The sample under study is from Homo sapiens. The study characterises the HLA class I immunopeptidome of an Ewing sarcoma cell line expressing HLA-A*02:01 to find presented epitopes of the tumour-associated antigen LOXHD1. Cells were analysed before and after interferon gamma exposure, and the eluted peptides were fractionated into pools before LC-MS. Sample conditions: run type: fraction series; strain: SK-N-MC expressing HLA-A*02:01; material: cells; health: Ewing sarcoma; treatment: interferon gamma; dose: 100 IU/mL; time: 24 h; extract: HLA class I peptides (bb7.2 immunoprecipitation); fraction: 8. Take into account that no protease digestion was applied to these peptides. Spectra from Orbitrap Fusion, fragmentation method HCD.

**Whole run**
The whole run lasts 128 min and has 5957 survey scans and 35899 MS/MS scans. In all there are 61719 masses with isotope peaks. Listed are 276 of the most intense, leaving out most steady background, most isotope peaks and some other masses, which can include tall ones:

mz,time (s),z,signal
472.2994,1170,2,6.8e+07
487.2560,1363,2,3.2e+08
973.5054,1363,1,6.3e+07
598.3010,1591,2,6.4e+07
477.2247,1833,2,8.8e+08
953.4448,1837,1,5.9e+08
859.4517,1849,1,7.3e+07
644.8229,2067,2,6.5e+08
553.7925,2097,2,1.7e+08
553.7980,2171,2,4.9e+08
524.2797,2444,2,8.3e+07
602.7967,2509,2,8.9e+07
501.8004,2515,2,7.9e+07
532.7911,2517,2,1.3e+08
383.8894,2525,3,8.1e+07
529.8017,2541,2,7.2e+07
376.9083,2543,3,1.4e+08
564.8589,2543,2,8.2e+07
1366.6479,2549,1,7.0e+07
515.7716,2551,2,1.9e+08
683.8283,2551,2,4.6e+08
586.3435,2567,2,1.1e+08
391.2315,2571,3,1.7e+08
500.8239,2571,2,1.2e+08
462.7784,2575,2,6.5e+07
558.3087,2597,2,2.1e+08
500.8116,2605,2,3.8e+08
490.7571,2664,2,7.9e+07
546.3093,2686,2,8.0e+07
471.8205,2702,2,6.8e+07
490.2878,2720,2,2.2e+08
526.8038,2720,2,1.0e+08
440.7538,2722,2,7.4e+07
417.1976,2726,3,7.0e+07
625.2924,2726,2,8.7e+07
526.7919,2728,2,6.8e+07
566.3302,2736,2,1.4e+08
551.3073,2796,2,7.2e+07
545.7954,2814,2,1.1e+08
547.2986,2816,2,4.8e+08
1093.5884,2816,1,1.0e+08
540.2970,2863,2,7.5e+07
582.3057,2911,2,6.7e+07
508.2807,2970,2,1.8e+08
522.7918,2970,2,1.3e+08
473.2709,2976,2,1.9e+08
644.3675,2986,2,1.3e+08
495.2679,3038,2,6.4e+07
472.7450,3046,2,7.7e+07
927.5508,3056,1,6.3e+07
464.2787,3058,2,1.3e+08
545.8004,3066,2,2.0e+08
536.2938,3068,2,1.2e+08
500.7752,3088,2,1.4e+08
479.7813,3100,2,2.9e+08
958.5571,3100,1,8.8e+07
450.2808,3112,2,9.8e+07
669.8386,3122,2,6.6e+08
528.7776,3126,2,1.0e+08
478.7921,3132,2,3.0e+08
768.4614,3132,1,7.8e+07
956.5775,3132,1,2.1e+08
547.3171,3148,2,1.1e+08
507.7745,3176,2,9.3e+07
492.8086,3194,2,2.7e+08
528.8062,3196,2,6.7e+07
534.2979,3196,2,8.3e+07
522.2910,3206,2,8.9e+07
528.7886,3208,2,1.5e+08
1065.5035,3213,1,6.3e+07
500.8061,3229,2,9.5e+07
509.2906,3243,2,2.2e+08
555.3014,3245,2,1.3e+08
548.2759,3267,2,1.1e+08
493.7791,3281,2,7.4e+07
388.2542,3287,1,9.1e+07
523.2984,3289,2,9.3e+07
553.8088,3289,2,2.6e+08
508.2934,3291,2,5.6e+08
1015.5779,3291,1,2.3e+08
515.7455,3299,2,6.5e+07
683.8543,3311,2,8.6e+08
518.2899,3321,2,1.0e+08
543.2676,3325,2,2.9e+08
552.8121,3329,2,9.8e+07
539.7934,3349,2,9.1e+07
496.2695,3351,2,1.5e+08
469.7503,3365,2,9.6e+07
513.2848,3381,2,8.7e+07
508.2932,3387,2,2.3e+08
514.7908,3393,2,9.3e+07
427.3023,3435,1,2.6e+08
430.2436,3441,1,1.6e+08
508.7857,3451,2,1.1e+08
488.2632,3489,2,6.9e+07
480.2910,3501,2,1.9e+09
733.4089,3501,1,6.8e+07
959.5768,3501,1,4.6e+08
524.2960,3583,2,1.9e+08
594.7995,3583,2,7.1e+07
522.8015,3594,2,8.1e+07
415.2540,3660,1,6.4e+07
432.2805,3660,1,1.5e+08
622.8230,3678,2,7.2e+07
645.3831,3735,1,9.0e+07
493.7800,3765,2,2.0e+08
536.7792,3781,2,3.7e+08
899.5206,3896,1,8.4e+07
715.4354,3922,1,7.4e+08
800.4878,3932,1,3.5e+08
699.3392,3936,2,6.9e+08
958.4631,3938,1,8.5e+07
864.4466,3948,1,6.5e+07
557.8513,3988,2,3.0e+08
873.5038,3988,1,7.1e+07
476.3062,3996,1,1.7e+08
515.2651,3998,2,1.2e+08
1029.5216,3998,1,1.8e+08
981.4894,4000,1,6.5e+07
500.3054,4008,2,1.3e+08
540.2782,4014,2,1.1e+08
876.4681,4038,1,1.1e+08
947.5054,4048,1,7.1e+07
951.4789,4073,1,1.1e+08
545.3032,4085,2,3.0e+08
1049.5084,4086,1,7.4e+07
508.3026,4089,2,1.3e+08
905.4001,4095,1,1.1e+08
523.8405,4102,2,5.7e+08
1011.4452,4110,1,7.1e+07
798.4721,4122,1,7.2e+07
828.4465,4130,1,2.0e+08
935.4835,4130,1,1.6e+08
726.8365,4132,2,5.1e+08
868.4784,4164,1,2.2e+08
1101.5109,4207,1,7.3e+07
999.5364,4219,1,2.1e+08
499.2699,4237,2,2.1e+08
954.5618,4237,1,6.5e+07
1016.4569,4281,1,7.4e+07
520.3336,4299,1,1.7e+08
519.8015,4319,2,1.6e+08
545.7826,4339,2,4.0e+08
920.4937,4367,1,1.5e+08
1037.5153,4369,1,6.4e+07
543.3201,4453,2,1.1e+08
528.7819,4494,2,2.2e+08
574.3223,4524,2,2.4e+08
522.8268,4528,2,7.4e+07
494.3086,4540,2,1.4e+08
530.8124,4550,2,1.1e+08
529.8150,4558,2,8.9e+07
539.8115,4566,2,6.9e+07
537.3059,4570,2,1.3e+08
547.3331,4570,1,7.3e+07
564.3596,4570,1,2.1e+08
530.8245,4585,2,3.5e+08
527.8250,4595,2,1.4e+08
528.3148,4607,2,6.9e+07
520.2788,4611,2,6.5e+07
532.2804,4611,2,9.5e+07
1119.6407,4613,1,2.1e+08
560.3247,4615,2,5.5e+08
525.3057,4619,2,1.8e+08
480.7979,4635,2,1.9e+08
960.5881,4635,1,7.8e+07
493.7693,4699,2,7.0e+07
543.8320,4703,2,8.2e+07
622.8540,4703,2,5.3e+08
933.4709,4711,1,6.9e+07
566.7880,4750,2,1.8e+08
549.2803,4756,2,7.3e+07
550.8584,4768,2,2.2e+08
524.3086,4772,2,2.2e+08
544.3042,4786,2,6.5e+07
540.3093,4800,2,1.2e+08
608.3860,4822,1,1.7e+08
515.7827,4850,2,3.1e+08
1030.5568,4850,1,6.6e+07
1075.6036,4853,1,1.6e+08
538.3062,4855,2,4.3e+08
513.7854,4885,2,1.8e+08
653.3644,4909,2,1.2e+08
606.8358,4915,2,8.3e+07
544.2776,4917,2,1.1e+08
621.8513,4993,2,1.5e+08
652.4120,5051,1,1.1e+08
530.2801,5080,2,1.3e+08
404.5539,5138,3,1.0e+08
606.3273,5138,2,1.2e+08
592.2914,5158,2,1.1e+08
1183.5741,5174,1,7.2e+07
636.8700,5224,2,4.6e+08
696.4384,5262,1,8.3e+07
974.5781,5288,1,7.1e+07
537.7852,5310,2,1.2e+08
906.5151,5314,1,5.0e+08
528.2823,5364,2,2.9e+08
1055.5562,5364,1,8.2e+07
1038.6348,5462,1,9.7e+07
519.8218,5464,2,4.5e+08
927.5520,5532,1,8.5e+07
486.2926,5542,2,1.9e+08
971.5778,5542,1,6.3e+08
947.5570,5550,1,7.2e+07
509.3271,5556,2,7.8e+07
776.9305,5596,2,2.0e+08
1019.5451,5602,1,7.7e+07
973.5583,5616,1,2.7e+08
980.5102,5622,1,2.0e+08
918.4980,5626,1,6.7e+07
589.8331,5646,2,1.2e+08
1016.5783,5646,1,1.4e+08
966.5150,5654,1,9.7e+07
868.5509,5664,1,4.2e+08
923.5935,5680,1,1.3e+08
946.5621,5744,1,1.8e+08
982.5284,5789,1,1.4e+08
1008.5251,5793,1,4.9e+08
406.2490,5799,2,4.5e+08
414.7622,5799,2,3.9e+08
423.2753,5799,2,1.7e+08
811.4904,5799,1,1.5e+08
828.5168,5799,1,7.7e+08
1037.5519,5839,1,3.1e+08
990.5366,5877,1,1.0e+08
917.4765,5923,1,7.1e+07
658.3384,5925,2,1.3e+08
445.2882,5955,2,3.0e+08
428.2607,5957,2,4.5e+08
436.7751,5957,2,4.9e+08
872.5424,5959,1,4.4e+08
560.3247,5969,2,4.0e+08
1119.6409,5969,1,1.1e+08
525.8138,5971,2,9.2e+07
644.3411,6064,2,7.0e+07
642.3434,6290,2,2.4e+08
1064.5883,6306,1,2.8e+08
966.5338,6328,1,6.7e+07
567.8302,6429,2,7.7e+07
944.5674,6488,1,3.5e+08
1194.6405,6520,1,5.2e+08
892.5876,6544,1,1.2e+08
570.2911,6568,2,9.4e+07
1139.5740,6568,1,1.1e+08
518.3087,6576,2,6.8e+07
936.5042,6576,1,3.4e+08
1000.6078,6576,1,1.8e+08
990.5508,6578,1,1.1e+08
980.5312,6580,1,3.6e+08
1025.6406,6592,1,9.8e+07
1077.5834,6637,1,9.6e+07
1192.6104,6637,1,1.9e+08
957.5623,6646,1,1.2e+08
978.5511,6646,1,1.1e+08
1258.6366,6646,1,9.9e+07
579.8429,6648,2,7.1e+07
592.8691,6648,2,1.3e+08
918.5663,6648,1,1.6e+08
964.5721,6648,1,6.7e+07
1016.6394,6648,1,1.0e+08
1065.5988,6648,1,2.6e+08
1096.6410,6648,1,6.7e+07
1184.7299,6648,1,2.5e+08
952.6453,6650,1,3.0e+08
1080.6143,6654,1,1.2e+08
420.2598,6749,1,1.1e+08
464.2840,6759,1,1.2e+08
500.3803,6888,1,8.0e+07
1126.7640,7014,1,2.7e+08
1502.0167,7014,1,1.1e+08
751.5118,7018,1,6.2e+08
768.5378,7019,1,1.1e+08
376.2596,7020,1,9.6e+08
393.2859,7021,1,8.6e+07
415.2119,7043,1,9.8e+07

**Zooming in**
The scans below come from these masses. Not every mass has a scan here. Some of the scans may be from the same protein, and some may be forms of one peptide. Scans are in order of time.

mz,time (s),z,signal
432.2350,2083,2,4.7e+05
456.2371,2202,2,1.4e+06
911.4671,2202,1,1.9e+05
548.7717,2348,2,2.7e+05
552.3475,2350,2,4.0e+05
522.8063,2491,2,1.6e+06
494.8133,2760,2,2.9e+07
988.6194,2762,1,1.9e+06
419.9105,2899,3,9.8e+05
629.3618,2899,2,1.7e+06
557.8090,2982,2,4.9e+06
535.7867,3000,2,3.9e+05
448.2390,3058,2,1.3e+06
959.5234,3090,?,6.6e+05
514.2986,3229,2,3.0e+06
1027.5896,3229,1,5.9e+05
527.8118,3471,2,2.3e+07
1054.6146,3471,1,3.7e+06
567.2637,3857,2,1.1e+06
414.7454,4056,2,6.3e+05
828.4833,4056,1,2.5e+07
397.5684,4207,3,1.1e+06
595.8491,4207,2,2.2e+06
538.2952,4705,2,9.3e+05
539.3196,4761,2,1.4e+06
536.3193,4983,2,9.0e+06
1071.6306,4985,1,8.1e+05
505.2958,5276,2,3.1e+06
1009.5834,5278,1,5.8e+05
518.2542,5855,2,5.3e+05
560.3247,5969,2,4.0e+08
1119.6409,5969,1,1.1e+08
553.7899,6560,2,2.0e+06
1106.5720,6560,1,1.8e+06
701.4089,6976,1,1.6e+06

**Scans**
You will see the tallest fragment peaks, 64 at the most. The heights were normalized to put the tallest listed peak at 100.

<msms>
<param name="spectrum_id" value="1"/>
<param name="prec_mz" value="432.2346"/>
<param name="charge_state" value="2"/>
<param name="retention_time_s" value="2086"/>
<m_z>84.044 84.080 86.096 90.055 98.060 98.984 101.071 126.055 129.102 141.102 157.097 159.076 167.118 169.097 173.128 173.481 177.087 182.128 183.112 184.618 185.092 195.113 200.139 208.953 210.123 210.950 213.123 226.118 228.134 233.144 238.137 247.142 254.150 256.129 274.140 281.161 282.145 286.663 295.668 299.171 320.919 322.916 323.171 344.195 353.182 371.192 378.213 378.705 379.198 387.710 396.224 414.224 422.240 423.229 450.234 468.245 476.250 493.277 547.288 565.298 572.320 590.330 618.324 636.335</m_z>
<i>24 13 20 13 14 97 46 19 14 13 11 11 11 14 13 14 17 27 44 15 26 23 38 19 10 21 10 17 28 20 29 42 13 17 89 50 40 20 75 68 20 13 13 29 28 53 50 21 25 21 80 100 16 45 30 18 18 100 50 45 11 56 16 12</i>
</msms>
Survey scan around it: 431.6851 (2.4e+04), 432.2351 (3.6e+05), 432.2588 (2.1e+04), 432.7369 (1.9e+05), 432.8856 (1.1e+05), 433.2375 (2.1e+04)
Candidate peptides: {"QVAPPPPSA": "99%"}
Ion assignments:
90.06: y1 +A
177.09: y2 +S
274.14: y3 +P
371.19: y4 +P
468.25: y5 +P
565.30: y6 +P
636.34: y7 +A
228.13: b2 +QV
299.17: b3 +A
396.22: b4 +P
493.28: b5 +P
590.33: b6 +P
159.08: y2-H2O
256.13: y3-H2O
353.18: y4-H2O
450.23: y5-H2O
547.29: y6-H2O
618.32: y7-H2O
210.12: b2-H2O
281.16: b3-H2O
282.15: b3-NH3
378.21: b4-H2O
379.20: b4-NH3
476.25: b5-NH3
572.32: b6-H2O
101.07: a1
200.14: a2
423.23: precursor-H2O++
141.10: internal AP-CO
157.10: internal PS-CO
167.12: internal PP-CO
169.10: internal AP
185.09: internal PS
195.11: internal PP
84.04: imm(Q-NH3)

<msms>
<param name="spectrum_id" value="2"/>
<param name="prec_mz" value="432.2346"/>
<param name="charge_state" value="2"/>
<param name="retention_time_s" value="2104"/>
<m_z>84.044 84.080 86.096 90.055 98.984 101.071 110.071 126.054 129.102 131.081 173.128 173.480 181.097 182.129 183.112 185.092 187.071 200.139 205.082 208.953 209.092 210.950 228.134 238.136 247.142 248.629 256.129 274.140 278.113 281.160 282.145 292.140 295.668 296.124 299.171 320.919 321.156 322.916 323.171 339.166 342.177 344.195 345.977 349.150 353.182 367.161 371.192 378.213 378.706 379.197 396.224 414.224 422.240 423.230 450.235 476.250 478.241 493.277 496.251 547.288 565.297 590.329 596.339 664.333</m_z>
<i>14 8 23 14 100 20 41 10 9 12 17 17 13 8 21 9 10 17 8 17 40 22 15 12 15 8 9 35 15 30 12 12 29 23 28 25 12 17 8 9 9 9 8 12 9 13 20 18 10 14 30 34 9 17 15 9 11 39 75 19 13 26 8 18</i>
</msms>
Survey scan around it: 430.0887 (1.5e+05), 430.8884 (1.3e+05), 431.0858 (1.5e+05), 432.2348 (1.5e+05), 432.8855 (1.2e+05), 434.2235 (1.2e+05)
Same precursor as scan 1 and at about the same time. The peaks in common include scan 1's b3, b4, b5, b6, y1, y3, y4 and y6.
Candidate peptides: {"QVAPPPPSA": "99%"}
Ion assignments:
90.06: y1 +A
274.14: y3 +PS
371.19: y4 +P
565.30: y6 +PP
228.13: b2 +QV
299.17: b3 +A
396.22: b4 +P
493.28: b5 +P
590.33: b6 +P
256.13: y3-H2O
353.18: y4-H2O
450.24: y5-H2O
547.29: y6-H2O
281.16: b3-H2O
282.15: b3-NH3
378.21: b4-H2O
379.20: b4-NH3
476.25: b5-NH3
101.07: a1
200.14: a2
423.23: precursor-H2O++
84.04: imm(Q-NH3)

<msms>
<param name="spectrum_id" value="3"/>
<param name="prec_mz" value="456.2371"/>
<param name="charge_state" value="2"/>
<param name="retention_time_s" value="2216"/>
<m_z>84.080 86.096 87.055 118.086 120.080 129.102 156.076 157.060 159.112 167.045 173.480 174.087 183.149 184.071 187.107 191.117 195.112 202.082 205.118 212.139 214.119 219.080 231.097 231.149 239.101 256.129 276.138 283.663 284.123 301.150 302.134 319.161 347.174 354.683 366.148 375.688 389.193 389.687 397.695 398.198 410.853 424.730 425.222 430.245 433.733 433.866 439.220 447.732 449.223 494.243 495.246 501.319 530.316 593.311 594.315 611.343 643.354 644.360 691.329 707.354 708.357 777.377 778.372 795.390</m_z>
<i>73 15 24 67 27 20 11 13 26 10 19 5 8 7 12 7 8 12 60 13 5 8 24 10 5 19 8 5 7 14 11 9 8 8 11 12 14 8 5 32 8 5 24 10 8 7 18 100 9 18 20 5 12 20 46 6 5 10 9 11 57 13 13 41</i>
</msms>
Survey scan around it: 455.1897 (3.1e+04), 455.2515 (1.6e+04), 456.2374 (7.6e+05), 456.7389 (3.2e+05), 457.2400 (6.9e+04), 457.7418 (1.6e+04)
Candidate peptides: {"KM[+15.9949]AFVNSV": "99%"}
Ion assignments:
118.09: y1 +V
205.12: y2 +S
319.16: y3 +N
276.14: b2 +KM[+15.9949]
347.17: b3 +A
494.24: b4 +F
593.31: b5 +V
707.35: b6 +N
397.70: b7++ +S
187.11: y2-H2O
301.15: y3-H2O
302.13: y3-NH3
212.14: b2-CH4SO
430.25: b4-CH4SO
643.35: b6-CH4SO
366.15: internal M[+15.9949]AF
84.08: imm(K-NH3)
87.06: imm(N)
120.08: imm(F)

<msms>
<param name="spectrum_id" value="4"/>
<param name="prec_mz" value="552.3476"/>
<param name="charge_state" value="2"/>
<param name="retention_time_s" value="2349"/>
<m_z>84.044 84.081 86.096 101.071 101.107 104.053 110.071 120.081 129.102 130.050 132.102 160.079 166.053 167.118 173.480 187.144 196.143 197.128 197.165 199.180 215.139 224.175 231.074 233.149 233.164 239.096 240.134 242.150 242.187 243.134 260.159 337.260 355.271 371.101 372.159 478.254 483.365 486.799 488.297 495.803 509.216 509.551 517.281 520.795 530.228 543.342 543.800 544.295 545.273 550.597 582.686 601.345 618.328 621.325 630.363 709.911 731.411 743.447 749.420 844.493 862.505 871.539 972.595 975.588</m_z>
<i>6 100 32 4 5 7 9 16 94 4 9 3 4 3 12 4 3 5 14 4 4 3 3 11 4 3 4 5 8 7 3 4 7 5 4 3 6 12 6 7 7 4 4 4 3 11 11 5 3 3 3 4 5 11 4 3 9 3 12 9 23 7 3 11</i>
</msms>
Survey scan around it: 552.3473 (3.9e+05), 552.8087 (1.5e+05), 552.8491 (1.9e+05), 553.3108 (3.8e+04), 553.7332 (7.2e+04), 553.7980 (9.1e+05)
Candidate peptides: {"KLLKKEMTL": "99%"}
Ion assignments:
132.10: y1 +L
233.15: y2 +T
621.33: y5 +KEM
749.42: y6 +K
862.51: y7 +L
975.59: y8 +L
488.30: y8++
242.19: b2 +KL
355.27: b3 +L
483.37: b4 +K
871.54: b7 +KEM
972.60: b8 +T
486.80: b8++
215.14: y2-H2O
731.41: y6-H2O
844.49: y7-H2O
224.18: b2-H2O
337.26: b3-H2O
101.11: a1
543.34: precursor-H2O++
517.28: internal KKEM
84.04: imm(E-H2O)
84.08: imm(K-NH3)
86.10: imm(L/I)
104.05: imm(M)

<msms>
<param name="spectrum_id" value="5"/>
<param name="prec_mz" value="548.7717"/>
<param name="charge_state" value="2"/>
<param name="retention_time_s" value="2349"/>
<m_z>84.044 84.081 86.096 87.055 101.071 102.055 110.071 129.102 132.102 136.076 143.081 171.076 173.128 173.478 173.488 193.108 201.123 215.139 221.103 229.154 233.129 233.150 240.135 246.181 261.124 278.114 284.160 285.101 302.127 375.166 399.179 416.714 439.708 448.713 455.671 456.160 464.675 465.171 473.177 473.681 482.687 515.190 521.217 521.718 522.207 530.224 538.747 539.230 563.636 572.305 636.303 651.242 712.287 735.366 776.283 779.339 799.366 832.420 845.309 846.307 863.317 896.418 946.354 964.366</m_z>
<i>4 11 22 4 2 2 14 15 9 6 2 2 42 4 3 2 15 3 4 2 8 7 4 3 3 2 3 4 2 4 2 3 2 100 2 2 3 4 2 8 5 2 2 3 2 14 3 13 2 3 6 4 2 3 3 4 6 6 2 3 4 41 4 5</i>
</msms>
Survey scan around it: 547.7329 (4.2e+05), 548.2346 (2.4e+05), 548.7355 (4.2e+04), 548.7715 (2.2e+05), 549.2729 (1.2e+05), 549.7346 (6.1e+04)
Candidate peptides: {"SLPYNM[+15.9949]EKV": "99%"}
Ion assignments:
246.18: y2 +KV
636.30: y5 +NM[+15.9949]E
799.37: y6 +Y
896.42: y7 +P
448.71: y7++
201.12: b2 +SL
229.15: y2-NH3
572.31: y5-CH4SO
735.37: y6-CH4SO
832.42: y7-CH4SO
416.71: y7-CH4SO++
439.71: y7-H2O++
173.13: a2
233.13: internal PY-CO
261.12: internal PY
278.11: internal YN
375.17: internal PYN
651.24: internal PYNM[+15.9949]E
779.34: internal PYNM[+15.9949]EK
84.04: imm(E-H2O)
84.08: imm(K-NH3)
86.10: imm(L/I)
87.06: imm(N)
102.06: imm(E)
136.08: imm(Y)

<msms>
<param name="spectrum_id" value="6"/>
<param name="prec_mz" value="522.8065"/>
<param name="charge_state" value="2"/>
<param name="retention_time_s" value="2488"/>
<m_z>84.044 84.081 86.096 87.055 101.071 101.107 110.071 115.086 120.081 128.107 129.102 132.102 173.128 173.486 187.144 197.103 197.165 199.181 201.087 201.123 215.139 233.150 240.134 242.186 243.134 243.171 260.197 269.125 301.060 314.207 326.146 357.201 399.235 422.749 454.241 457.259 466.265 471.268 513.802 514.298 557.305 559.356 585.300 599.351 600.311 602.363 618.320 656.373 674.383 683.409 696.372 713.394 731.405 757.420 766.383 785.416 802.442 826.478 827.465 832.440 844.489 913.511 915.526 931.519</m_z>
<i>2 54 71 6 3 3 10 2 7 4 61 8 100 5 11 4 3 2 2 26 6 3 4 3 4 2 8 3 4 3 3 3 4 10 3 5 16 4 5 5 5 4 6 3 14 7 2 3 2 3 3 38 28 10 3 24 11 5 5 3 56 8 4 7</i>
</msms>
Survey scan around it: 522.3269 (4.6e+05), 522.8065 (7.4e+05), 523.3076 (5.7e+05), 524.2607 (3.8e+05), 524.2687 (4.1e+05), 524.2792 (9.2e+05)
Candidate peptides: {"SLLERGEKL": "95%"}
Ion assignments:
132.10: y1 +L
260.20: y2 +K
602.36: y5 +RGE
731.41: y6 +E
844.49: y7 +L
422.75: y7++
201.12: b2 +SL
314.21: b3 +L
599.35: b5 +ER
656.37: b6 +G
785.42: b7 +E
913.51: b8 +K
457.26: b8++
242.19: y2-H2O
243.17: y2-NH3
713.39: y6-H2O
357.20: y6-H2O++
826.48: y7-H2O
827.47: y7-NH3
173.13: a2
757.42: a7
513.80: precursor-H2O++
514.30: precursor-NH3++
215.14: internal LE-CO
243.13: internal LE
399.24: internal LER
471.27: internal RGEK
84.04: imm(E-H2O)
84.08: imm(K-NH3)
86.10: imm(L/I)
101.11: imm(K)

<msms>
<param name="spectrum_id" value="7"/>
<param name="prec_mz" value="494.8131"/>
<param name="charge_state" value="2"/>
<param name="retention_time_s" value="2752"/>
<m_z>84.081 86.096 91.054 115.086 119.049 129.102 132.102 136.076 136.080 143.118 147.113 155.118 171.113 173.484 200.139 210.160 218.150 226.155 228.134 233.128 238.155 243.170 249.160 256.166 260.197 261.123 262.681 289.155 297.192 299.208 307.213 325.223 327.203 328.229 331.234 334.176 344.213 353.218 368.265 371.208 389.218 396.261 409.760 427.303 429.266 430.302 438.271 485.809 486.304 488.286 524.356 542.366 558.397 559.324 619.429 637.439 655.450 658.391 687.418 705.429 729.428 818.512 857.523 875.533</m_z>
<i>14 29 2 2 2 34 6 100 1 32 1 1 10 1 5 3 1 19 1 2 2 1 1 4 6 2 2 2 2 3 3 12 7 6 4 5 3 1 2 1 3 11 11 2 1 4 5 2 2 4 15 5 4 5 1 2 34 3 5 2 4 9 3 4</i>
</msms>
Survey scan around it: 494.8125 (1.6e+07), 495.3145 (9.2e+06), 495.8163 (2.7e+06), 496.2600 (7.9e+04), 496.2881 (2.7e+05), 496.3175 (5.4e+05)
Candidate peptides: {"GLYPKVAKI": "95%"}
Ion assignments:
132.10: y1 +I
260.20: y2 +K
331.23: y3 +A
430.30: y4 +V
558.40: y5 +K
655.45: y6 +P
328.23: y6++
818.51: y7 +Y
409.76: y7++
171.11: b2 +GL
334.18: b3 +Y
559.32: b5 +PK
658.39: b6 +V
729.43: b7 +A
857.52: b8 +K
429.27: b8++
243.17: y2-NH3
143.12: a2
485.81: precursor-H2O++
486.30: precursor-NH3++
200.14: internal AK
226.16: internal PK
233.13: internal YP-CO
261.12: internal YP
299.21: internal KVA
325.22: internal PKV
389.22: internal YPK
396.26: internal PKVA
427.30: internal KVAK
488.29: internal YPKV
524.36: internal PKVAK
84.08: imm(K-NH3)
86.10: imm(L/I)
136.08: imm(Y)

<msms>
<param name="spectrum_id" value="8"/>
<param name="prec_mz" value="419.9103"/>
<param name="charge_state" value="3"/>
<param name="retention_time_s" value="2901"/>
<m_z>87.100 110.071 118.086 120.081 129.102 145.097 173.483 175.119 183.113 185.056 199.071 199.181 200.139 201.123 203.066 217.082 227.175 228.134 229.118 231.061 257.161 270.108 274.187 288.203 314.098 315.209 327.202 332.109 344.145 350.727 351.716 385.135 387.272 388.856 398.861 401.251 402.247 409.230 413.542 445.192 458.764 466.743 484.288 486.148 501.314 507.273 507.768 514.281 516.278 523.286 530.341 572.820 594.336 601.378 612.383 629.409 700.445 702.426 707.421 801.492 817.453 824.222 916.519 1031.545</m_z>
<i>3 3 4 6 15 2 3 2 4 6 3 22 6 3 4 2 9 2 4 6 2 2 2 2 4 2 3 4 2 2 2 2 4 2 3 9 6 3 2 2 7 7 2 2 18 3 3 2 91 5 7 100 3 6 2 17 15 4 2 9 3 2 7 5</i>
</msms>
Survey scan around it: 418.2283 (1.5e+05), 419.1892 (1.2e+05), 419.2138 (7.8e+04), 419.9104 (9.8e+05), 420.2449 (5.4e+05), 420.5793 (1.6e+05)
Candidate peptides: {"ILDDTAKNLRV": "99%"}
Ion assignments:
118.09: y1 +V
274.19: y2 +R
387.27: y3 +L
501.31: y4 +N
629.41: y5 +K
315.21: y5++
700.45: y6 +A
350.73: y6++
801.49: y7 +T
401.25: y7++
916.52: y8 +D
458.76: y8++
1031.55: y9 +D
516.28: y9++
572.82: y10++ +L
227.18: b2 +IL
257.16: y2-NH3
484.29: y4-NH3
612.38: y5-NH3
507.27: y9-H2O++
507.77: y9-NH3++
199.18: a2
199.07: internal DT-H2O
200.14: internal AK
201.12: internal LD-CO
203.07: internal DD-CO
217.08: internal DT
228.13: internal NL
229.12: internal LD
231.06: internal DD
314.10: internal DDT-H2O
332.11: internal DDT
344.15: internal LDD
445.19: internal LDDT

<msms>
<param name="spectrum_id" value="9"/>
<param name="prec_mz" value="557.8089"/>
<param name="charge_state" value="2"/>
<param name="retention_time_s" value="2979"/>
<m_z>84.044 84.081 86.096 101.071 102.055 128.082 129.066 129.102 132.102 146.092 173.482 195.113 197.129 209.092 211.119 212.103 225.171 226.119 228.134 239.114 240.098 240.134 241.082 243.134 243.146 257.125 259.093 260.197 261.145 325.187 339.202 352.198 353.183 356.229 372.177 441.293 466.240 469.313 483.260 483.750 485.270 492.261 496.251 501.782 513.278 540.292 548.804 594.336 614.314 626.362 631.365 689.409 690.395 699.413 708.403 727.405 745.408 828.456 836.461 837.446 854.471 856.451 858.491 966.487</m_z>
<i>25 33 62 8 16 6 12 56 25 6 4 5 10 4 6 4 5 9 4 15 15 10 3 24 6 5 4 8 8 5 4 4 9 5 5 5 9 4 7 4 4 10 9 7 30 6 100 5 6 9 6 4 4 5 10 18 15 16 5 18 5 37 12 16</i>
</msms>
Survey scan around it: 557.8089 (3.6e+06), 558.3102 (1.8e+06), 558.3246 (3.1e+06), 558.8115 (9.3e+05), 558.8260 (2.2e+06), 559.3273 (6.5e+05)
Candidate peptides: {"QQINKLEEL": "99%"}
Ion assignments:
132.10: y1 +L
261.15: y2 +E
631.37: y5 +KLE
745.41: y6 +N
858.49: y7 +I
257.13: b2 +QQ
854.47: b7
492.26: b8++ +E
243.13: y2-H2O
372.18: y3-H2O
239.11: b2-H2O
240.10: b2-NH3
352.20: b3-H2O
353.18: b3-NH3
466.24: b4-H2O
594.34: b5-H2O
708.40: b6-NH3
836.46: b7-H2O
837.45: b7-NH3
966.49: b8-NH3
483.26: b8-H2O++
483.75: b8-NH3++
101.07: a1
548.80: precursor-H2O++
228.13: internal IN
241.08: internal EE-H2O
243.15: internal NK
259.09: internal EE
356.23: internal INK
469.31: internal INKL
485.27: internal NKLE
84.04: imm(E-H2O)
84.08: imm(K-NH3)
86.10: imm(L/I)
102.06: imm(E)

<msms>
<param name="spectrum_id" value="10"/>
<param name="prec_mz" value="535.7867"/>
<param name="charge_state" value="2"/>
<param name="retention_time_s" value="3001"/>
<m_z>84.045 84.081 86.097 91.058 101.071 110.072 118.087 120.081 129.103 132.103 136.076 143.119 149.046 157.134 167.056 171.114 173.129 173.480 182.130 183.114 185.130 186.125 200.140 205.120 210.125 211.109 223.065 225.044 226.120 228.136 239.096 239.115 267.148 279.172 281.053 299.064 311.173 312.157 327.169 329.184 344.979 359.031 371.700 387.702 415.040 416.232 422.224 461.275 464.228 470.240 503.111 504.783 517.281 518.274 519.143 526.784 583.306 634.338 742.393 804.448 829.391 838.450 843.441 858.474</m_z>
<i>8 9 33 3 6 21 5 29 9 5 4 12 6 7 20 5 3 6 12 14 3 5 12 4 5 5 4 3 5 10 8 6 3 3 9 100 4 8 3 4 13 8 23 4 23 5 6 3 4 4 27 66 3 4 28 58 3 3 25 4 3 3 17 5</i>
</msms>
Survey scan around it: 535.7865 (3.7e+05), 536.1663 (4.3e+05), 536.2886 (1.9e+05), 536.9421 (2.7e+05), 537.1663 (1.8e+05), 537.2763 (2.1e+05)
Candidate peptides: {"QVTPQTHFI": "99%"}
Ion assignments:
132.10: y1 +I
279.17: y2 +F
416.23: y3 +H
517.28: y4 +T
742.39: y6 +PQ
371.70: y6++
843.44: y7 +T
422.22: y7++
228.14: b2 +QV
329.18: b3 +T
470.24: b8++
210.13: b2-H2O
211.11: b2-NH3
311.17: b3-H2O
312.16: b3-NH3
387.70: b7-H2O++
101.07: a1
200.14: a2
526.78: precursor-H2O++
327.17: internal TPQ
464.23: internal PQTH
84.05: imm(Q-NH3)
86.10: imm(L/I)
110.07: imm(H)
120.08: imm(F)

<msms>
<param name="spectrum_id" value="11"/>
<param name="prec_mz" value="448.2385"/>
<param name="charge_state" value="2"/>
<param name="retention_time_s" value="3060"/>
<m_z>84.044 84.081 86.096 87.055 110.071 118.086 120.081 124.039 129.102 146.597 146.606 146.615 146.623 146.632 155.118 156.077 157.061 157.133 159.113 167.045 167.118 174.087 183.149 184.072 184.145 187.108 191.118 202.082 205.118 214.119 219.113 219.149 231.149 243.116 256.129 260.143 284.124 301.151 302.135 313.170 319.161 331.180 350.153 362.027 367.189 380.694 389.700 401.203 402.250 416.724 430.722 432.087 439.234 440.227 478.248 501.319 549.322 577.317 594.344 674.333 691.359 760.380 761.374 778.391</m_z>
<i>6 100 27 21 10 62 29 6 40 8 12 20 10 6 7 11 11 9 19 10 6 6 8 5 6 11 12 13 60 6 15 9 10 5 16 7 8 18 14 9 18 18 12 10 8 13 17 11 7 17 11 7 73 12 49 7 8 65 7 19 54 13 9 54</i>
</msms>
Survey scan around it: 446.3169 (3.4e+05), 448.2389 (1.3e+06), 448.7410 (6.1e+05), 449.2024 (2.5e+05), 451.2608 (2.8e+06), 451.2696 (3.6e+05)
Against scan 3, the neutral mass is about 16.00 Da lighter. The peaks in common include scan 3's y1, y2 and y3. Moved by the same mass: scan 3's b2 to 260.14, b3 to 331.18, b4 to 478.25, b5 to 577.32, b6 to 691.36.
Candidate peptides: {"KMAFVNSV": "99%"}
Ion assignments:
118.09: y1 +V
205.12: y2 +S
319.16: y3 +N
260.14: b2 +KM
331.18: b3 +A
478.25: b4 +F
577.32: b5 +V
691.36: b6 +N
778.39: b7 +S
389.70: b7++
187.11: y2-H2O
301.15: y3-H2O
302.14: y3-NH3
401.20: y4-NH3
243.12: b2-NH3
313.17: b3-H2O
674.33: b6-NH3
760.38: b7-H2O
380.69: b7-H2O++
549.32: a5
439.23: precursor-H2O++
174.09: internal NS-CO
184.07: internal NS-H2O
191.12: internal AF-CO
202.08: internal NS
214.12: internal VN
219.11: internal AF
350.15: internal MAF
84.08: imm(K-NH3)
87.06: imm(N)
120.08: imm(F)

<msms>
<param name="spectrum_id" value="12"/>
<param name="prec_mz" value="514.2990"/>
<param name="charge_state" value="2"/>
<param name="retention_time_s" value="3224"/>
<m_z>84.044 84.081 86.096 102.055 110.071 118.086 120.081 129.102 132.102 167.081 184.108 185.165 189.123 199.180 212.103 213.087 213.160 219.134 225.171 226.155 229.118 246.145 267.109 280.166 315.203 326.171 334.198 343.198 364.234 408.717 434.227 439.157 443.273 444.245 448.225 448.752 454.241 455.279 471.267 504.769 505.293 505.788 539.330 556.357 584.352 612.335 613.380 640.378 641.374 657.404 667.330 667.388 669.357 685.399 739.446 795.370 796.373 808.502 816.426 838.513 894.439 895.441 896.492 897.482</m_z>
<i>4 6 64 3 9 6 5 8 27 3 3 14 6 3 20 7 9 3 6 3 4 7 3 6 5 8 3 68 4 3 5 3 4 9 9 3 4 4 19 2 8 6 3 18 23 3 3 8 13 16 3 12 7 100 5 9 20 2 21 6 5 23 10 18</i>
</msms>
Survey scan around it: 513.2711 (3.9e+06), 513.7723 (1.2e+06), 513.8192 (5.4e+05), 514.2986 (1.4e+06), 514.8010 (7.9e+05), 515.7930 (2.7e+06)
Candidate peptides: {"RLSNITPNI": "99%"}
Ion assignments:
132.10: y1 +I
246.15: y2 +N
343.20: y3 +P
444.25: y4 +T
471.27: b4
584.35: b5 +I
685.40: b6 +T
896.49: b8 +PN
448.75: b8++
229.12: y2-NH3
326.17: y3-NH3
454.24: b4-NH3
667.39: b6-H2O
334.20: b6-H2O++
443.27: a4
556.36: a5
657.40: a6
505.29: precursor-H2O++
505.79: precursor-NH3++
184.11: internal PN-CO
212.10: internal PN
86.10: imm(L/I)

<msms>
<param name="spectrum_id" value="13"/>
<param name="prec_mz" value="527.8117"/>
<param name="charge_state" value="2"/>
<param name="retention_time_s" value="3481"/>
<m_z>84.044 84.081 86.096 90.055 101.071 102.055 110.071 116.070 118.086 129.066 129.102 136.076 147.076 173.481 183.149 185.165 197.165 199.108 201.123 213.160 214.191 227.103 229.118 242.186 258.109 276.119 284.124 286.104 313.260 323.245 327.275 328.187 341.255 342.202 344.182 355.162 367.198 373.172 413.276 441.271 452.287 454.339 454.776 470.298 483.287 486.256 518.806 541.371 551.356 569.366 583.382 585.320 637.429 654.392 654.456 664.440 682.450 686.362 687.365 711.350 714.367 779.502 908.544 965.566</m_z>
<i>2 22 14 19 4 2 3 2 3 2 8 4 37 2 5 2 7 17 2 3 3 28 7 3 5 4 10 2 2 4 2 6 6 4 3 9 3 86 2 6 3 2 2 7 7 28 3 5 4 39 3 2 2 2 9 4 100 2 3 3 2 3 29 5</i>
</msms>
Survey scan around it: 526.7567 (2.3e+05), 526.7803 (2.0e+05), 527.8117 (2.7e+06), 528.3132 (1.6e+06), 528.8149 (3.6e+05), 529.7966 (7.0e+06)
Candidate peptides: {"KLVEVIPEGA": "99%"}
Ion assignments:
90.06: y1 +A
147.08: y2 +G
276.12: y3 +E
373.17: y4 +P
486.26: y5 +I
585.32: y6 +V
714.37: y7 +E
242.19: b2 +KL
341.26: b3 +V
470.30: b4 +E
569.37: b5 +V
682.45: b6 +I
779.50: b7 +P
908.54: b8 +E
454.78: b8++
965.57: b9 +G
483.29: b9++
129.07: y2-H2O
258.11: y3-H2O
355.16: y4-H2O
323.25: b3-H2O
452.29: b4-H2O
551.36: b5-H2O
664.44: b6-H2O
214.19: a2
313.26: a3
541.37: a5
654.46: a6
518.81: precursor-H2O++
185.17: internal LV-CO
199.11: internal PE-CO
201.12: internal VE-CO
213.16: internal LV
227.10: internal PE
229.12: internal VE
284.12: internal PEG
328.19: internal VEV
342.20: internal LVE
441.27: internal LVEV
84.04: imm(E-H2O)
84.08: imm(K-NH3)
86.10: imm(L/I)
102.06: imm(E)

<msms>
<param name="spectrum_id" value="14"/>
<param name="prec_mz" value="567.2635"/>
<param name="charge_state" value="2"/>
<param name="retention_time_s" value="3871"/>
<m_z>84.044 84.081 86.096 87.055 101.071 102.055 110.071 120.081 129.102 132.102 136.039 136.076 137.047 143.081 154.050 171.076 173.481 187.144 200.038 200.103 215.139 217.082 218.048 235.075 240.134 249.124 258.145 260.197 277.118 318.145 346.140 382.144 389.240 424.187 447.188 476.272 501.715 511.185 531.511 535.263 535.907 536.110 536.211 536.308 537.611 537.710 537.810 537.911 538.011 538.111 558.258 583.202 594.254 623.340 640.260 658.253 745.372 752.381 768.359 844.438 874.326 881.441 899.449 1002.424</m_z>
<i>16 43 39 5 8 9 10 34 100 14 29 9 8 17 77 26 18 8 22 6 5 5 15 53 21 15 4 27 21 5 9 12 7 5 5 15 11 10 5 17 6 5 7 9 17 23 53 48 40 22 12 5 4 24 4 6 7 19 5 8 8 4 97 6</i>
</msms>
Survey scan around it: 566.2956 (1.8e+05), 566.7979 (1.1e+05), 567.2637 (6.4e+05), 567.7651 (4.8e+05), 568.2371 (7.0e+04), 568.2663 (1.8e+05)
Candidate peptides: {"SM[+15.9949]FEFSEKL": "99%"}
Ion assignments:
132.10: y1 +L
260.20: y2 +K
389.24: y3 +E
476.27: y4 +S
623.34: y5 +F
752.38: y6 +E
899.45: y7 +F
235.08: b2 +SM[+15.9949]
382.14: b3 +F
511.19: b4 +E
658.25: b5 +F
874.33: b7 +SE
1002.42: b8 +K
501.72: b8++
881.44: y7-H2O
171.08: b2-CH4SO
318.15: b3-CH4SO
447.19: b4-CH4SO
594.25: b5-CH4SO
535.26: precursor-CH4SO++
558.26: precursor-H2O++
424.19: internal FEF
84.04: imm(E-H2O)
84.08: imm(K-NH3)
86.10: imm(L/I)
102.06: imm(E)
120.08: imm(F)

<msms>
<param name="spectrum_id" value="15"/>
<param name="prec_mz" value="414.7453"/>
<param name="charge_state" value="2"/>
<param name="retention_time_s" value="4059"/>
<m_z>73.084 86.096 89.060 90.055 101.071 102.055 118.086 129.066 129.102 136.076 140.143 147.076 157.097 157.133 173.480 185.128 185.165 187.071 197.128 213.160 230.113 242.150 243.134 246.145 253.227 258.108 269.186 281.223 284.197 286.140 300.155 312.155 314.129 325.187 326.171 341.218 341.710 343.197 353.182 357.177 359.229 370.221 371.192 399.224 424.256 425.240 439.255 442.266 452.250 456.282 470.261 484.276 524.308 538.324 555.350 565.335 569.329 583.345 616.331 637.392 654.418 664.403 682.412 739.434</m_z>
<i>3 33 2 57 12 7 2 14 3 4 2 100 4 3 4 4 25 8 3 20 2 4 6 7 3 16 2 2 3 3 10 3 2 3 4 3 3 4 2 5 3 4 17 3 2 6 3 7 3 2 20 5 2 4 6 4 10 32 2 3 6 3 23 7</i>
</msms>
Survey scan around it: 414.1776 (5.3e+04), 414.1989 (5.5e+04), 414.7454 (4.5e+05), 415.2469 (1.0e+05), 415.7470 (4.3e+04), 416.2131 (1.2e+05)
Candidate peptides: {"VLAGELVGA": "99%"}
Ion assignments:
90.06: y1 +A
147.08: y2 +G
246.15: y3 +V
359.23: y4 +L
616.33: y7 +AGE
213.16: b2 +VL
284.20: b3 +A
341.22: b4 +G
470.26: b5 +E
583.35: b6 +L
682.41: b7 +V
739.43: b8 +G
129.07: y2-H2O
452.25: b5-H2O
565.34: b6-H2O
664.40: b7-H2O
185.17: a2
442.27: a5
555.35: a6
654.42: a7
129.10: internal VG-CO
157.10: internal VG
157.13: internal LA-CO
185.13: internal LA
187.07: internal GE
242.15: internal LAG
243.13: internal EL
258.11: internal AGE
300.16: internal GEL
371.19: internal LAGE
399.22: internal GELV
86.10: imm(L/I)
102.06: imm(E)

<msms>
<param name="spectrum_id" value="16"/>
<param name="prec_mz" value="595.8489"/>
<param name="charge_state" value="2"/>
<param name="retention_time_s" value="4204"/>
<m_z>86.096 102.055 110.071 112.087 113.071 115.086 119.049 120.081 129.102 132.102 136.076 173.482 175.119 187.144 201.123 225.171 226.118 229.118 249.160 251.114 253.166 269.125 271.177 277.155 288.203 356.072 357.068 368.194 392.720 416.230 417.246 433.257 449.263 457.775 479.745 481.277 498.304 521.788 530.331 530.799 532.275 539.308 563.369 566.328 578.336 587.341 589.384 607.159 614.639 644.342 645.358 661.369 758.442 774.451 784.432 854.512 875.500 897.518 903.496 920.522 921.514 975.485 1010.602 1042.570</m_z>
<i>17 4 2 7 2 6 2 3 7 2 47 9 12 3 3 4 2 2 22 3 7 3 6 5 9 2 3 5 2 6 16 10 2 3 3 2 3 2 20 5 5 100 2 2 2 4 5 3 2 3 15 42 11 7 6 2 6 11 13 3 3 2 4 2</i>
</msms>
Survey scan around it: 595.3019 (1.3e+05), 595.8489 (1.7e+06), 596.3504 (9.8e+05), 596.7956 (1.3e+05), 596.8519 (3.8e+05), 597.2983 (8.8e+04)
Candidate peptides: {"YLRIDLERL": "99%"}
Ion assignments:
132.10: y1 +L
288.20: y2 +R
417.25: y3 +E
530.33: y4 +L
645.36: y5 +D
758.44: y6 +I
457.78: y7++ +R
277.16: b2 +YL
433.26: b3 +R
661.37: b5 +ID
774.45: b6 +L
903.50: b7 +E
271.18: y2-NH3
897.52: y7-NH3
449.26: y7-NH3++
1010.60: y8-NH3
416.23: b3-NH3
644.34: b5-NH3
1042.57: b8-NH3
521.79: b8-NH3++
249.16: a2
875.50: a7
587.34: precursor-NH3++
201.12: internal ID-CO
229.12: internal ID
498.30: internal LRID
86.10: imm(L/I)
102.06: imm(E)
112.09: imm(R-NH3)
136.08: imm(Y)

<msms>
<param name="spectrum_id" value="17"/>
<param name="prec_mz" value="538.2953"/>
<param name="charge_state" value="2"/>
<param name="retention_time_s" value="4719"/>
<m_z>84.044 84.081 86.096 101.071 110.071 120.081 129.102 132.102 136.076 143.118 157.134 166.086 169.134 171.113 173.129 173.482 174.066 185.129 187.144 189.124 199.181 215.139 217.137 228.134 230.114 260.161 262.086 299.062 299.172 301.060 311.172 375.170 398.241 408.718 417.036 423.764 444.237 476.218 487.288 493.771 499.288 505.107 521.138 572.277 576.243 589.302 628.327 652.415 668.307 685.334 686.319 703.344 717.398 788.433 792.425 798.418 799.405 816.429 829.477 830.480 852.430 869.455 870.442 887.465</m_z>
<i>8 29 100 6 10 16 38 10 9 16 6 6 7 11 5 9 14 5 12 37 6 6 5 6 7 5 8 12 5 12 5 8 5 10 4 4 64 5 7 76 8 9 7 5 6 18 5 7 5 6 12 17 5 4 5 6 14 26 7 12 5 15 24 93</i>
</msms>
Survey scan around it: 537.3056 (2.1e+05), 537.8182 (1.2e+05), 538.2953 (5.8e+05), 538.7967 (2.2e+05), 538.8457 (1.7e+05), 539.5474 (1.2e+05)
Candidate peptides: {"TLM[+15.9949]NLGGLAVA": "99%"}
Ion assignments:
189.12: y2 +VA
260.16: y3 +A
487.29: y6 +GGL
215.14: b2 +TL
476.22: b4 +M[+15.9949]N
589.30: b5 +L
703.34: b7 +GG
816.43: b8 +L
887.47: b9 +A
171.11: y2-H2O
572.28: b5-NH3
685.33: b7-H2O
686.32: b7-NH3
798.42: b8-H2O
799.41: b8-NH3
869.46: b9-H2O
870.44: b9-NH3
187.14: a2
788.43: a8
157.13: internal LA-CO
185.13: internal LA
228.13: internal NL
262.09: internal M[+15.9949]N
299.17: internal GGLA
375.17: internal LM[+15.9949]N
86.10: imm(L/I)

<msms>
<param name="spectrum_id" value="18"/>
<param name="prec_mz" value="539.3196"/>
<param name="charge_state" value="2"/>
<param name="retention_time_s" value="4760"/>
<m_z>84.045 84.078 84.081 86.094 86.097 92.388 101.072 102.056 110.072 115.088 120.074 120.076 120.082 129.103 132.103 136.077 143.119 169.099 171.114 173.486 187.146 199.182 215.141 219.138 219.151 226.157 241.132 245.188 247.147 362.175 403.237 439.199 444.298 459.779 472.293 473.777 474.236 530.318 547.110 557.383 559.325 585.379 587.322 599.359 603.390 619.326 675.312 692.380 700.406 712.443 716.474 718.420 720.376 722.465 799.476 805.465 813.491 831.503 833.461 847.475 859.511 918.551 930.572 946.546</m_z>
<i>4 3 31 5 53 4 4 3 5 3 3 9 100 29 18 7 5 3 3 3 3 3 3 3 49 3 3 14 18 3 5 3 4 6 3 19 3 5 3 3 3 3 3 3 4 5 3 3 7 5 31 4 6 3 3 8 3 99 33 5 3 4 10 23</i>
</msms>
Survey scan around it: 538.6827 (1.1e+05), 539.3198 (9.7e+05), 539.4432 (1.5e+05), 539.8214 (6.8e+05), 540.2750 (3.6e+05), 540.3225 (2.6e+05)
Candidate peptides: {"FVDTRTLLL": "99%"}
Ion assignments:
132.10: y1 +L
245.19: y2 +L
716.47: y6
831.50: y7 +D
930.57: y8 +V
247.15: b2 +FV
362.18: b3 +D
619.33: b5 +TR
720.38: b6 +T
833.46: b7 +L
946.55: b8 +L
473.78: b8++
813.49: y7-H2O
219.15: a2
692.38: a6
805.47: a7
918.55: a8
530.32: precursor-H2O++
187.15: internal TL-CO
215.14: internal TL
472.29: internal TRTL
474.24: internal DTRT
86.10: imm(L/I)
120.08: imm(F)

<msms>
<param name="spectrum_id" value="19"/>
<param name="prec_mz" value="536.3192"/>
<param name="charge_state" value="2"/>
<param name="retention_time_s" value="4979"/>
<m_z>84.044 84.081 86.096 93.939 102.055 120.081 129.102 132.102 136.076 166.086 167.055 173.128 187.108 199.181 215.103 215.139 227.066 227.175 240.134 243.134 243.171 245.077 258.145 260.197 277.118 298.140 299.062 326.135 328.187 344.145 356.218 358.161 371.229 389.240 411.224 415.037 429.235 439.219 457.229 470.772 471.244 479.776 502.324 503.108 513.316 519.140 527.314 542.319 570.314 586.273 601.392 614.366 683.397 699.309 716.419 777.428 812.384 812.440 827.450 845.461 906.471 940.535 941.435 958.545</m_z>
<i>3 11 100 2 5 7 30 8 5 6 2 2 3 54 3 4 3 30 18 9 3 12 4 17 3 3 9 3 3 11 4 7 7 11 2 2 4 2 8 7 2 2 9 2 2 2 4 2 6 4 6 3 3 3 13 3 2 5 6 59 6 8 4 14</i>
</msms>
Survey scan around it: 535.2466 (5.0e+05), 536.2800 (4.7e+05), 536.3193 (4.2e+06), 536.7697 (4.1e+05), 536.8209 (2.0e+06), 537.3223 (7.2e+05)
Candidate peptides: {"LLEDVIEKI": "99%"}
Ion assignments:
132.10: y1 +I
260.20: y2 +K
389.24: y3 +E
502.32: y4 +I
601.39: y5 +V
716.42: y6 +D
845.46: y7 +E
958.55: y8 +L
479.78: y8++
227.18: b2 +LL
356.22: b3 +E
471.24: b4 +D
570.31: b5 +V
683.40: b6 +I
812.44: b7 +E
940.54: b8 +K
470.77: b8++
243.17: y2-NH3
371.23: y3-H2O
827.45: y7-H2O
199.18: a2
542.32: a5
527.31: precursor-H2O++
187.11: internal DV-CO
215.10: internal DV
215.14: internal LE-CO
227.07: internal ED-H2O
240.13: internal EK-H2O
243.13: internal LE
245.08: internal ED
258.15: internal EK
326.14: internal EDV-H2O
328.19: internal DVI
344.15: internal EDV
358.16: internal LED
457.23: internal LEDV
84.04: imm(E-H2O)
84.08: imm(K-NH3)
86.10: imm(L/I)
102.06: imm(E)

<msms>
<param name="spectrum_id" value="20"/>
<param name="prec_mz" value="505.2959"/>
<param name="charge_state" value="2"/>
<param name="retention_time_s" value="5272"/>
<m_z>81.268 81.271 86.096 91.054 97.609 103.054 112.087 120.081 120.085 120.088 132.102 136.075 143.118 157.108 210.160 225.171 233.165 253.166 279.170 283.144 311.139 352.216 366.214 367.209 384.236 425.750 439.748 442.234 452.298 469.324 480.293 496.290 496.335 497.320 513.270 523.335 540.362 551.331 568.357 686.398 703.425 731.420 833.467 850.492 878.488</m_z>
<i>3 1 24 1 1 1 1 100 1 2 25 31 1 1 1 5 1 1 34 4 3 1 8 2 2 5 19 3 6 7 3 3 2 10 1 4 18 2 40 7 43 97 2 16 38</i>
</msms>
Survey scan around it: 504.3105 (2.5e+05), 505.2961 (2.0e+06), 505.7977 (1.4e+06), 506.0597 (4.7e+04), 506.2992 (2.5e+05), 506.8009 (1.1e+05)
Candidate peptides: {"RLGGIAYFL": "99%"}
Ion assignments:
132.10: y1 +L
279.17: y2 +F
442.23: y3 +Y
513.27: y4 +A
384.24: b4
497.32: b5 +I
568.36: b6 +A
731.42: b7 +Y
366.21: b7++
878.49: b8 +F
439.75: b8++
253.17: b2-NH3
367.21: b4-NH3
480.29: b5-NH3
551.33: b6-NH3
469.32: a5
540.36: a6
703.43: a7
850.49: a8
496.29: precursor-H2O++
283.14: internal YF-CO
311.14: internal YF
86.10: imm(L/I)
112.09: imm(R-NH3)
120.08: imm(F)
136.08: imm(Y)

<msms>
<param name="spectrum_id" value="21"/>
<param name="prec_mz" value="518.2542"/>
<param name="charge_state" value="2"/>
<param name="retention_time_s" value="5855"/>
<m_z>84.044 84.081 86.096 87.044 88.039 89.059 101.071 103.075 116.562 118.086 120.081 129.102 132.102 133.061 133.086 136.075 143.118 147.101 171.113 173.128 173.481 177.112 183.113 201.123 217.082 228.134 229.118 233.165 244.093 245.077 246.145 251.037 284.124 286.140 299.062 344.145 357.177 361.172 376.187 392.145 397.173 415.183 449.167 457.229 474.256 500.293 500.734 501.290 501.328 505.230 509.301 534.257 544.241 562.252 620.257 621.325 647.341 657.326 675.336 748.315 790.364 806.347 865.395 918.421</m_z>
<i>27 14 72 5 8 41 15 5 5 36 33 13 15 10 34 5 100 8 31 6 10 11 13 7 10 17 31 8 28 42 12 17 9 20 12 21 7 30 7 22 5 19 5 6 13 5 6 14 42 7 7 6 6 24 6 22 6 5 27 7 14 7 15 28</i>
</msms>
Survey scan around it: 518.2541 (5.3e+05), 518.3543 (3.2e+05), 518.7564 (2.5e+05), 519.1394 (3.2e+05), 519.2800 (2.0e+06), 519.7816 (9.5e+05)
Candidate peptides: {"GIDEFLDQV": "99%"}
Ion assignments:
118.09: y1 +V
246.15: y2 +Q
361.17: y3 +D
474.26: y4 +L
621.33: y5 +F
865.40: y7 +DE
171.11: b2 +GI
286.14: b3 +D
415.18: b4 +E
562.25: b5 +F
675.34: b6 +L
790.36: b7 +D
918.42: b8 +Q
228.13: y2-H2O
229.12: y2-NH3
344.15: y3-NH3
457.23: y4-NH3
397.17: b4-H2O
544.24: b5-H2O
657.33: b6-H2O
143.12: a2
534.26: a5
647.34: a6
217.08: internal DE-CO
244.09: internal DQ
245.08: internal DE
357.18: internal LDQ
376.19: internal FLD
392.15: internal DEF
505.23: internal IDEF
84.04: imm(E-H2O)
86.10: imm(L/I)
88.04: imm(D)
101.07: imm(Q)
120.08: imm(F)

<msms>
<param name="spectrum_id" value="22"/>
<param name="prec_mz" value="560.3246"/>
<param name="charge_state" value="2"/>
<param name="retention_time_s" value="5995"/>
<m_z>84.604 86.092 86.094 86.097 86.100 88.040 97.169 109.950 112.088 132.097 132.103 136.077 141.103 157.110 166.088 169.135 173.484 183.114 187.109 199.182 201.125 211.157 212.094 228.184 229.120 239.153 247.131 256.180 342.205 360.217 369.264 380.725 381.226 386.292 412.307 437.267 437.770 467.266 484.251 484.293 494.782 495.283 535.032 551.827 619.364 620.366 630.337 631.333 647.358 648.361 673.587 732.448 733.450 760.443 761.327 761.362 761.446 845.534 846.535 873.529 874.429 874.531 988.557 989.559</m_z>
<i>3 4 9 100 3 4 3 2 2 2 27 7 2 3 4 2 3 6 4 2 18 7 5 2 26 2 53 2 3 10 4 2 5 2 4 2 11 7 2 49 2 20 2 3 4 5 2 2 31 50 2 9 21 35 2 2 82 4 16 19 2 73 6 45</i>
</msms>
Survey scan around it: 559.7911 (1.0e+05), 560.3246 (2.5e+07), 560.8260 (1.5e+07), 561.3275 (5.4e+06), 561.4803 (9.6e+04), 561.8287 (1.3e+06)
Candidate peptides: {"RVIDYILDL": "99%"}
Ion assignments:
132.10: y1 +L
247.13: y2 +D
360.22: y3 +L
256.18: b2 +RV
369.26: b3 +I
484.29: b4 +D
647.36: b5 +Y
760.44: b6 +I
380.73: b6++
873.53: b7 +L
437.27: b7++
988.56: b8 +D
494.78: b8++
229.12: y2-H2O
342.21: y3-H2O
239.15: b2-NH3
467.27: b4-NH3
630.34: b5-NH3
228.18: a2
619.36: a5
732.45: a6
845.53: a7
86.10: imm(L/I)
88.04: imm(D)
112.09: imm(R-NH3)
136.08: imm(Y)

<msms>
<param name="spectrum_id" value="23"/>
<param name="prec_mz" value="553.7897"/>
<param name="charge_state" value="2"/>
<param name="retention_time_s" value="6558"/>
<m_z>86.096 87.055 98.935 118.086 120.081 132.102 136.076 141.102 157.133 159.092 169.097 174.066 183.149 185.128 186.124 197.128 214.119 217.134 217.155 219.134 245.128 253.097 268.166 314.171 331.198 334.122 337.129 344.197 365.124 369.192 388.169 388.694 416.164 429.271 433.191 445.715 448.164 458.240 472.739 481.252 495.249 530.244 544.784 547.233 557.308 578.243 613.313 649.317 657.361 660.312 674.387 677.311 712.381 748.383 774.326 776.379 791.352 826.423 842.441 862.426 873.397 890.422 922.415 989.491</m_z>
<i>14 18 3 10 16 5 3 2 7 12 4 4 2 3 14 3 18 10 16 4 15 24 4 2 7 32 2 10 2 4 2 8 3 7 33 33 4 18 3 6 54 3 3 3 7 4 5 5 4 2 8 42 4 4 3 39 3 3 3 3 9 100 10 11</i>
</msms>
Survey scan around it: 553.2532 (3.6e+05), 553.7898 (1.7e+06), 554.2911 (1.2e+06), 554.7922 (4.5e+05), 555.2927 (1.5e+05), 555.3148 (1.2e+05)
Candidate peptides: {"WM[+15.9949]VPFVNVV": "98%"}
Ion assignments:
118.09: y1 +V
217.16: y2 +V
331.20: y3 +N
674.39: y6 +PFV
334.12: b2 +WM[+15.9949]
433.19: b3 +V
530.24: b4 +P
677.31: b5 +F
776.38: b6 +V
890.42: b7 +N
989.49: b8 +V
314.17: y3-NH3
657.36: y6-NH3
369.19: b3-CH4SO
613.31: b5-CH4SO
712.38: b6-CH4SO
826.42: b7-CH4SO
873.40: b7-NH3
649.32: a5
748.38: a6
862.43: a7
544.78: precursor-H2O++
186.12: internal VN-CO
197.13: internal VP
214.12: internal VN
217.13: internal PF-CO
245.13: internal PF
344.20: internal VPF
458.24: internal PFVN
557.31: internal PFVNV
87.06: imm(N)
120.08: imm(F)
159.09: imm(W)

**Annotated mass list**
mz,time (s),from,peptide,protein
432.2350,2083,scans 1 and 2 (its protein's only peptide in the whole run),QVAPPPPSA,IRF2BPL (rests on one peptide)
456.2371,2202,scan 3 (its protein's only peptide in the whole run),KM[+15.9949]AFVNSV,ELOA (rests on one peptide)
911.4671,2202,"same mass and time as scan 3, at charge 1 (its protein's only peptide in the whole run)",KM[+15.9949]AFVNSV,ELOA (rests on one peptide)
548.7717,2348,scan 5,SLPYNM[+15.9949]EKV,MIA3
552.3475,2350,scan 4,KLLKKEMTL,MIA3
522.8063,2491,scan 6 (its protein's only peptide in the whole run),SLLERGEKL,YKT6 (rests on one peptide)
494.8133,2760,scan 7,GLYPKVAKI,DHX36
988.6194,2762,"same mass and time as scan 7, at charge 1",GLYPKVAKI,DHX36
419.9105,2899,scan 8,ILDDTAKNLRV,MIA3
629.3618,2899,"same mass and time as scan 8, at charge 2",ILDDTAKNLRV,MIA3
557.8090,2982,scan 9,QQINKLEEL,UPF1
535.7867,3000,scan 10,QVTPQTHFI,PITHD1
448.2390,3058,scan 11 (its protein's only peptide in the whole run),KMAFVNSV,ELOA (rests on one peptide)
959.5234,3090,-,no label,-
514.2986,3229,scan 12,RLSNITPNI,ZBED5
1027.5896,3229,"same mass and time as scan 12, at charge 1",RLSNITPNI,ZBED5
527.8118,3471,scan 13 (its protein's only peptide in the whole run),KLVEVIPEGA,CDKAL1 (rests on one peptide)
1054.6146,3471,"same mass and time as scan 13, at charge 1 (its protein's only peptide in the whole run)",KLVEVIPEGA,CDKAL1 (rests on one peptide)
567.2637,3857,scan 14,SM[+15.9949]FEFSEKL,NR1D2
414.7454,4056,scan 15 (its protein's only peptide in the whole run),VLAGELVGA,ARMCX6 (rests on one peptide)
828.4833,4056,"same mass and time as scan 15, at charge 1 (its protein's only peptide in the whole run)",VLAGELVGA,ARMCX6 (rests on one peptide)
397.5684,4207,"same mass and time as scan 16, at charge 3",YLRIDLERL,PITHD1
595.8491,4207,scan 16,YLRIDLERL,PITHD1
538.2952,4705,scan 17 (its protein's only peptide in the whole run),TLM[+15.9949]NLGGLAVA,TAGLN2 (rests on one peptide)
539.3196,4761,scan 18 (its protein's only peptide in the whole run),FVDTRTLLL,COL1A2 (rests on one peptide)
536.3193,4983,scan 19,LLEDVIEKI,DHX36
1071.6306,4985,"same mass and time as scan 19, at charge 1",LLEDVIEKI,DHX36
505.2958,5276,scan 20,RLGGIAYFL,DHX36
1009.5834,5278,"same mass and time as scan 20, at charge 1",RLGGIAYFL,DHX36
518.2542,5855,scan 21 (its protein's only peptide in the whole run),GIDEFLDQV,SLC4A10 (or a close relative) (rests on one peptide)
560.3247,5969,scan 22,RVIDYILDL,ID3
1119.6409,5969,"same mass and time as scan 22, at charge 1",RVIDYILDL,ID3
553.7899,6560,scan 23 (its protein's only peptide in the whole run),WM[+15.9949]VPFVNVV,CCNE2 (rests on one peptide)
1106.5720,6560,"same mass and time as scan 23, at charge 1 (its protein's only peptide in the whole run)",WM[+15.9949]VPFVNVV,CCNE2 (rests on one peptide)
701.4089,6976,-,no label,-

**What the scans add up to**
- Scans 4, 5 and 8: 3 peptides of Transport and Golgi organization protein 1 homolog (MIA3, Q5JRA6). These scans cover residues 265-273, 966-974 and 1278-1288 of its 1907 residues.
- Scans 7, 19 and 20: 3 peptides of ATP-dependent DNA/RNA helicase DHX36 (DHX36, Q9H2U1). These scans cover residues 397-405, 647-655 and 838-846 of its 1008 residues.
- Scans 10 and 16: 2 peptides of PITH domain-containing protein 1 (PITHD1, Q9GZP4). These scans cover residues 32-40 and 202-210 of its 211 residues.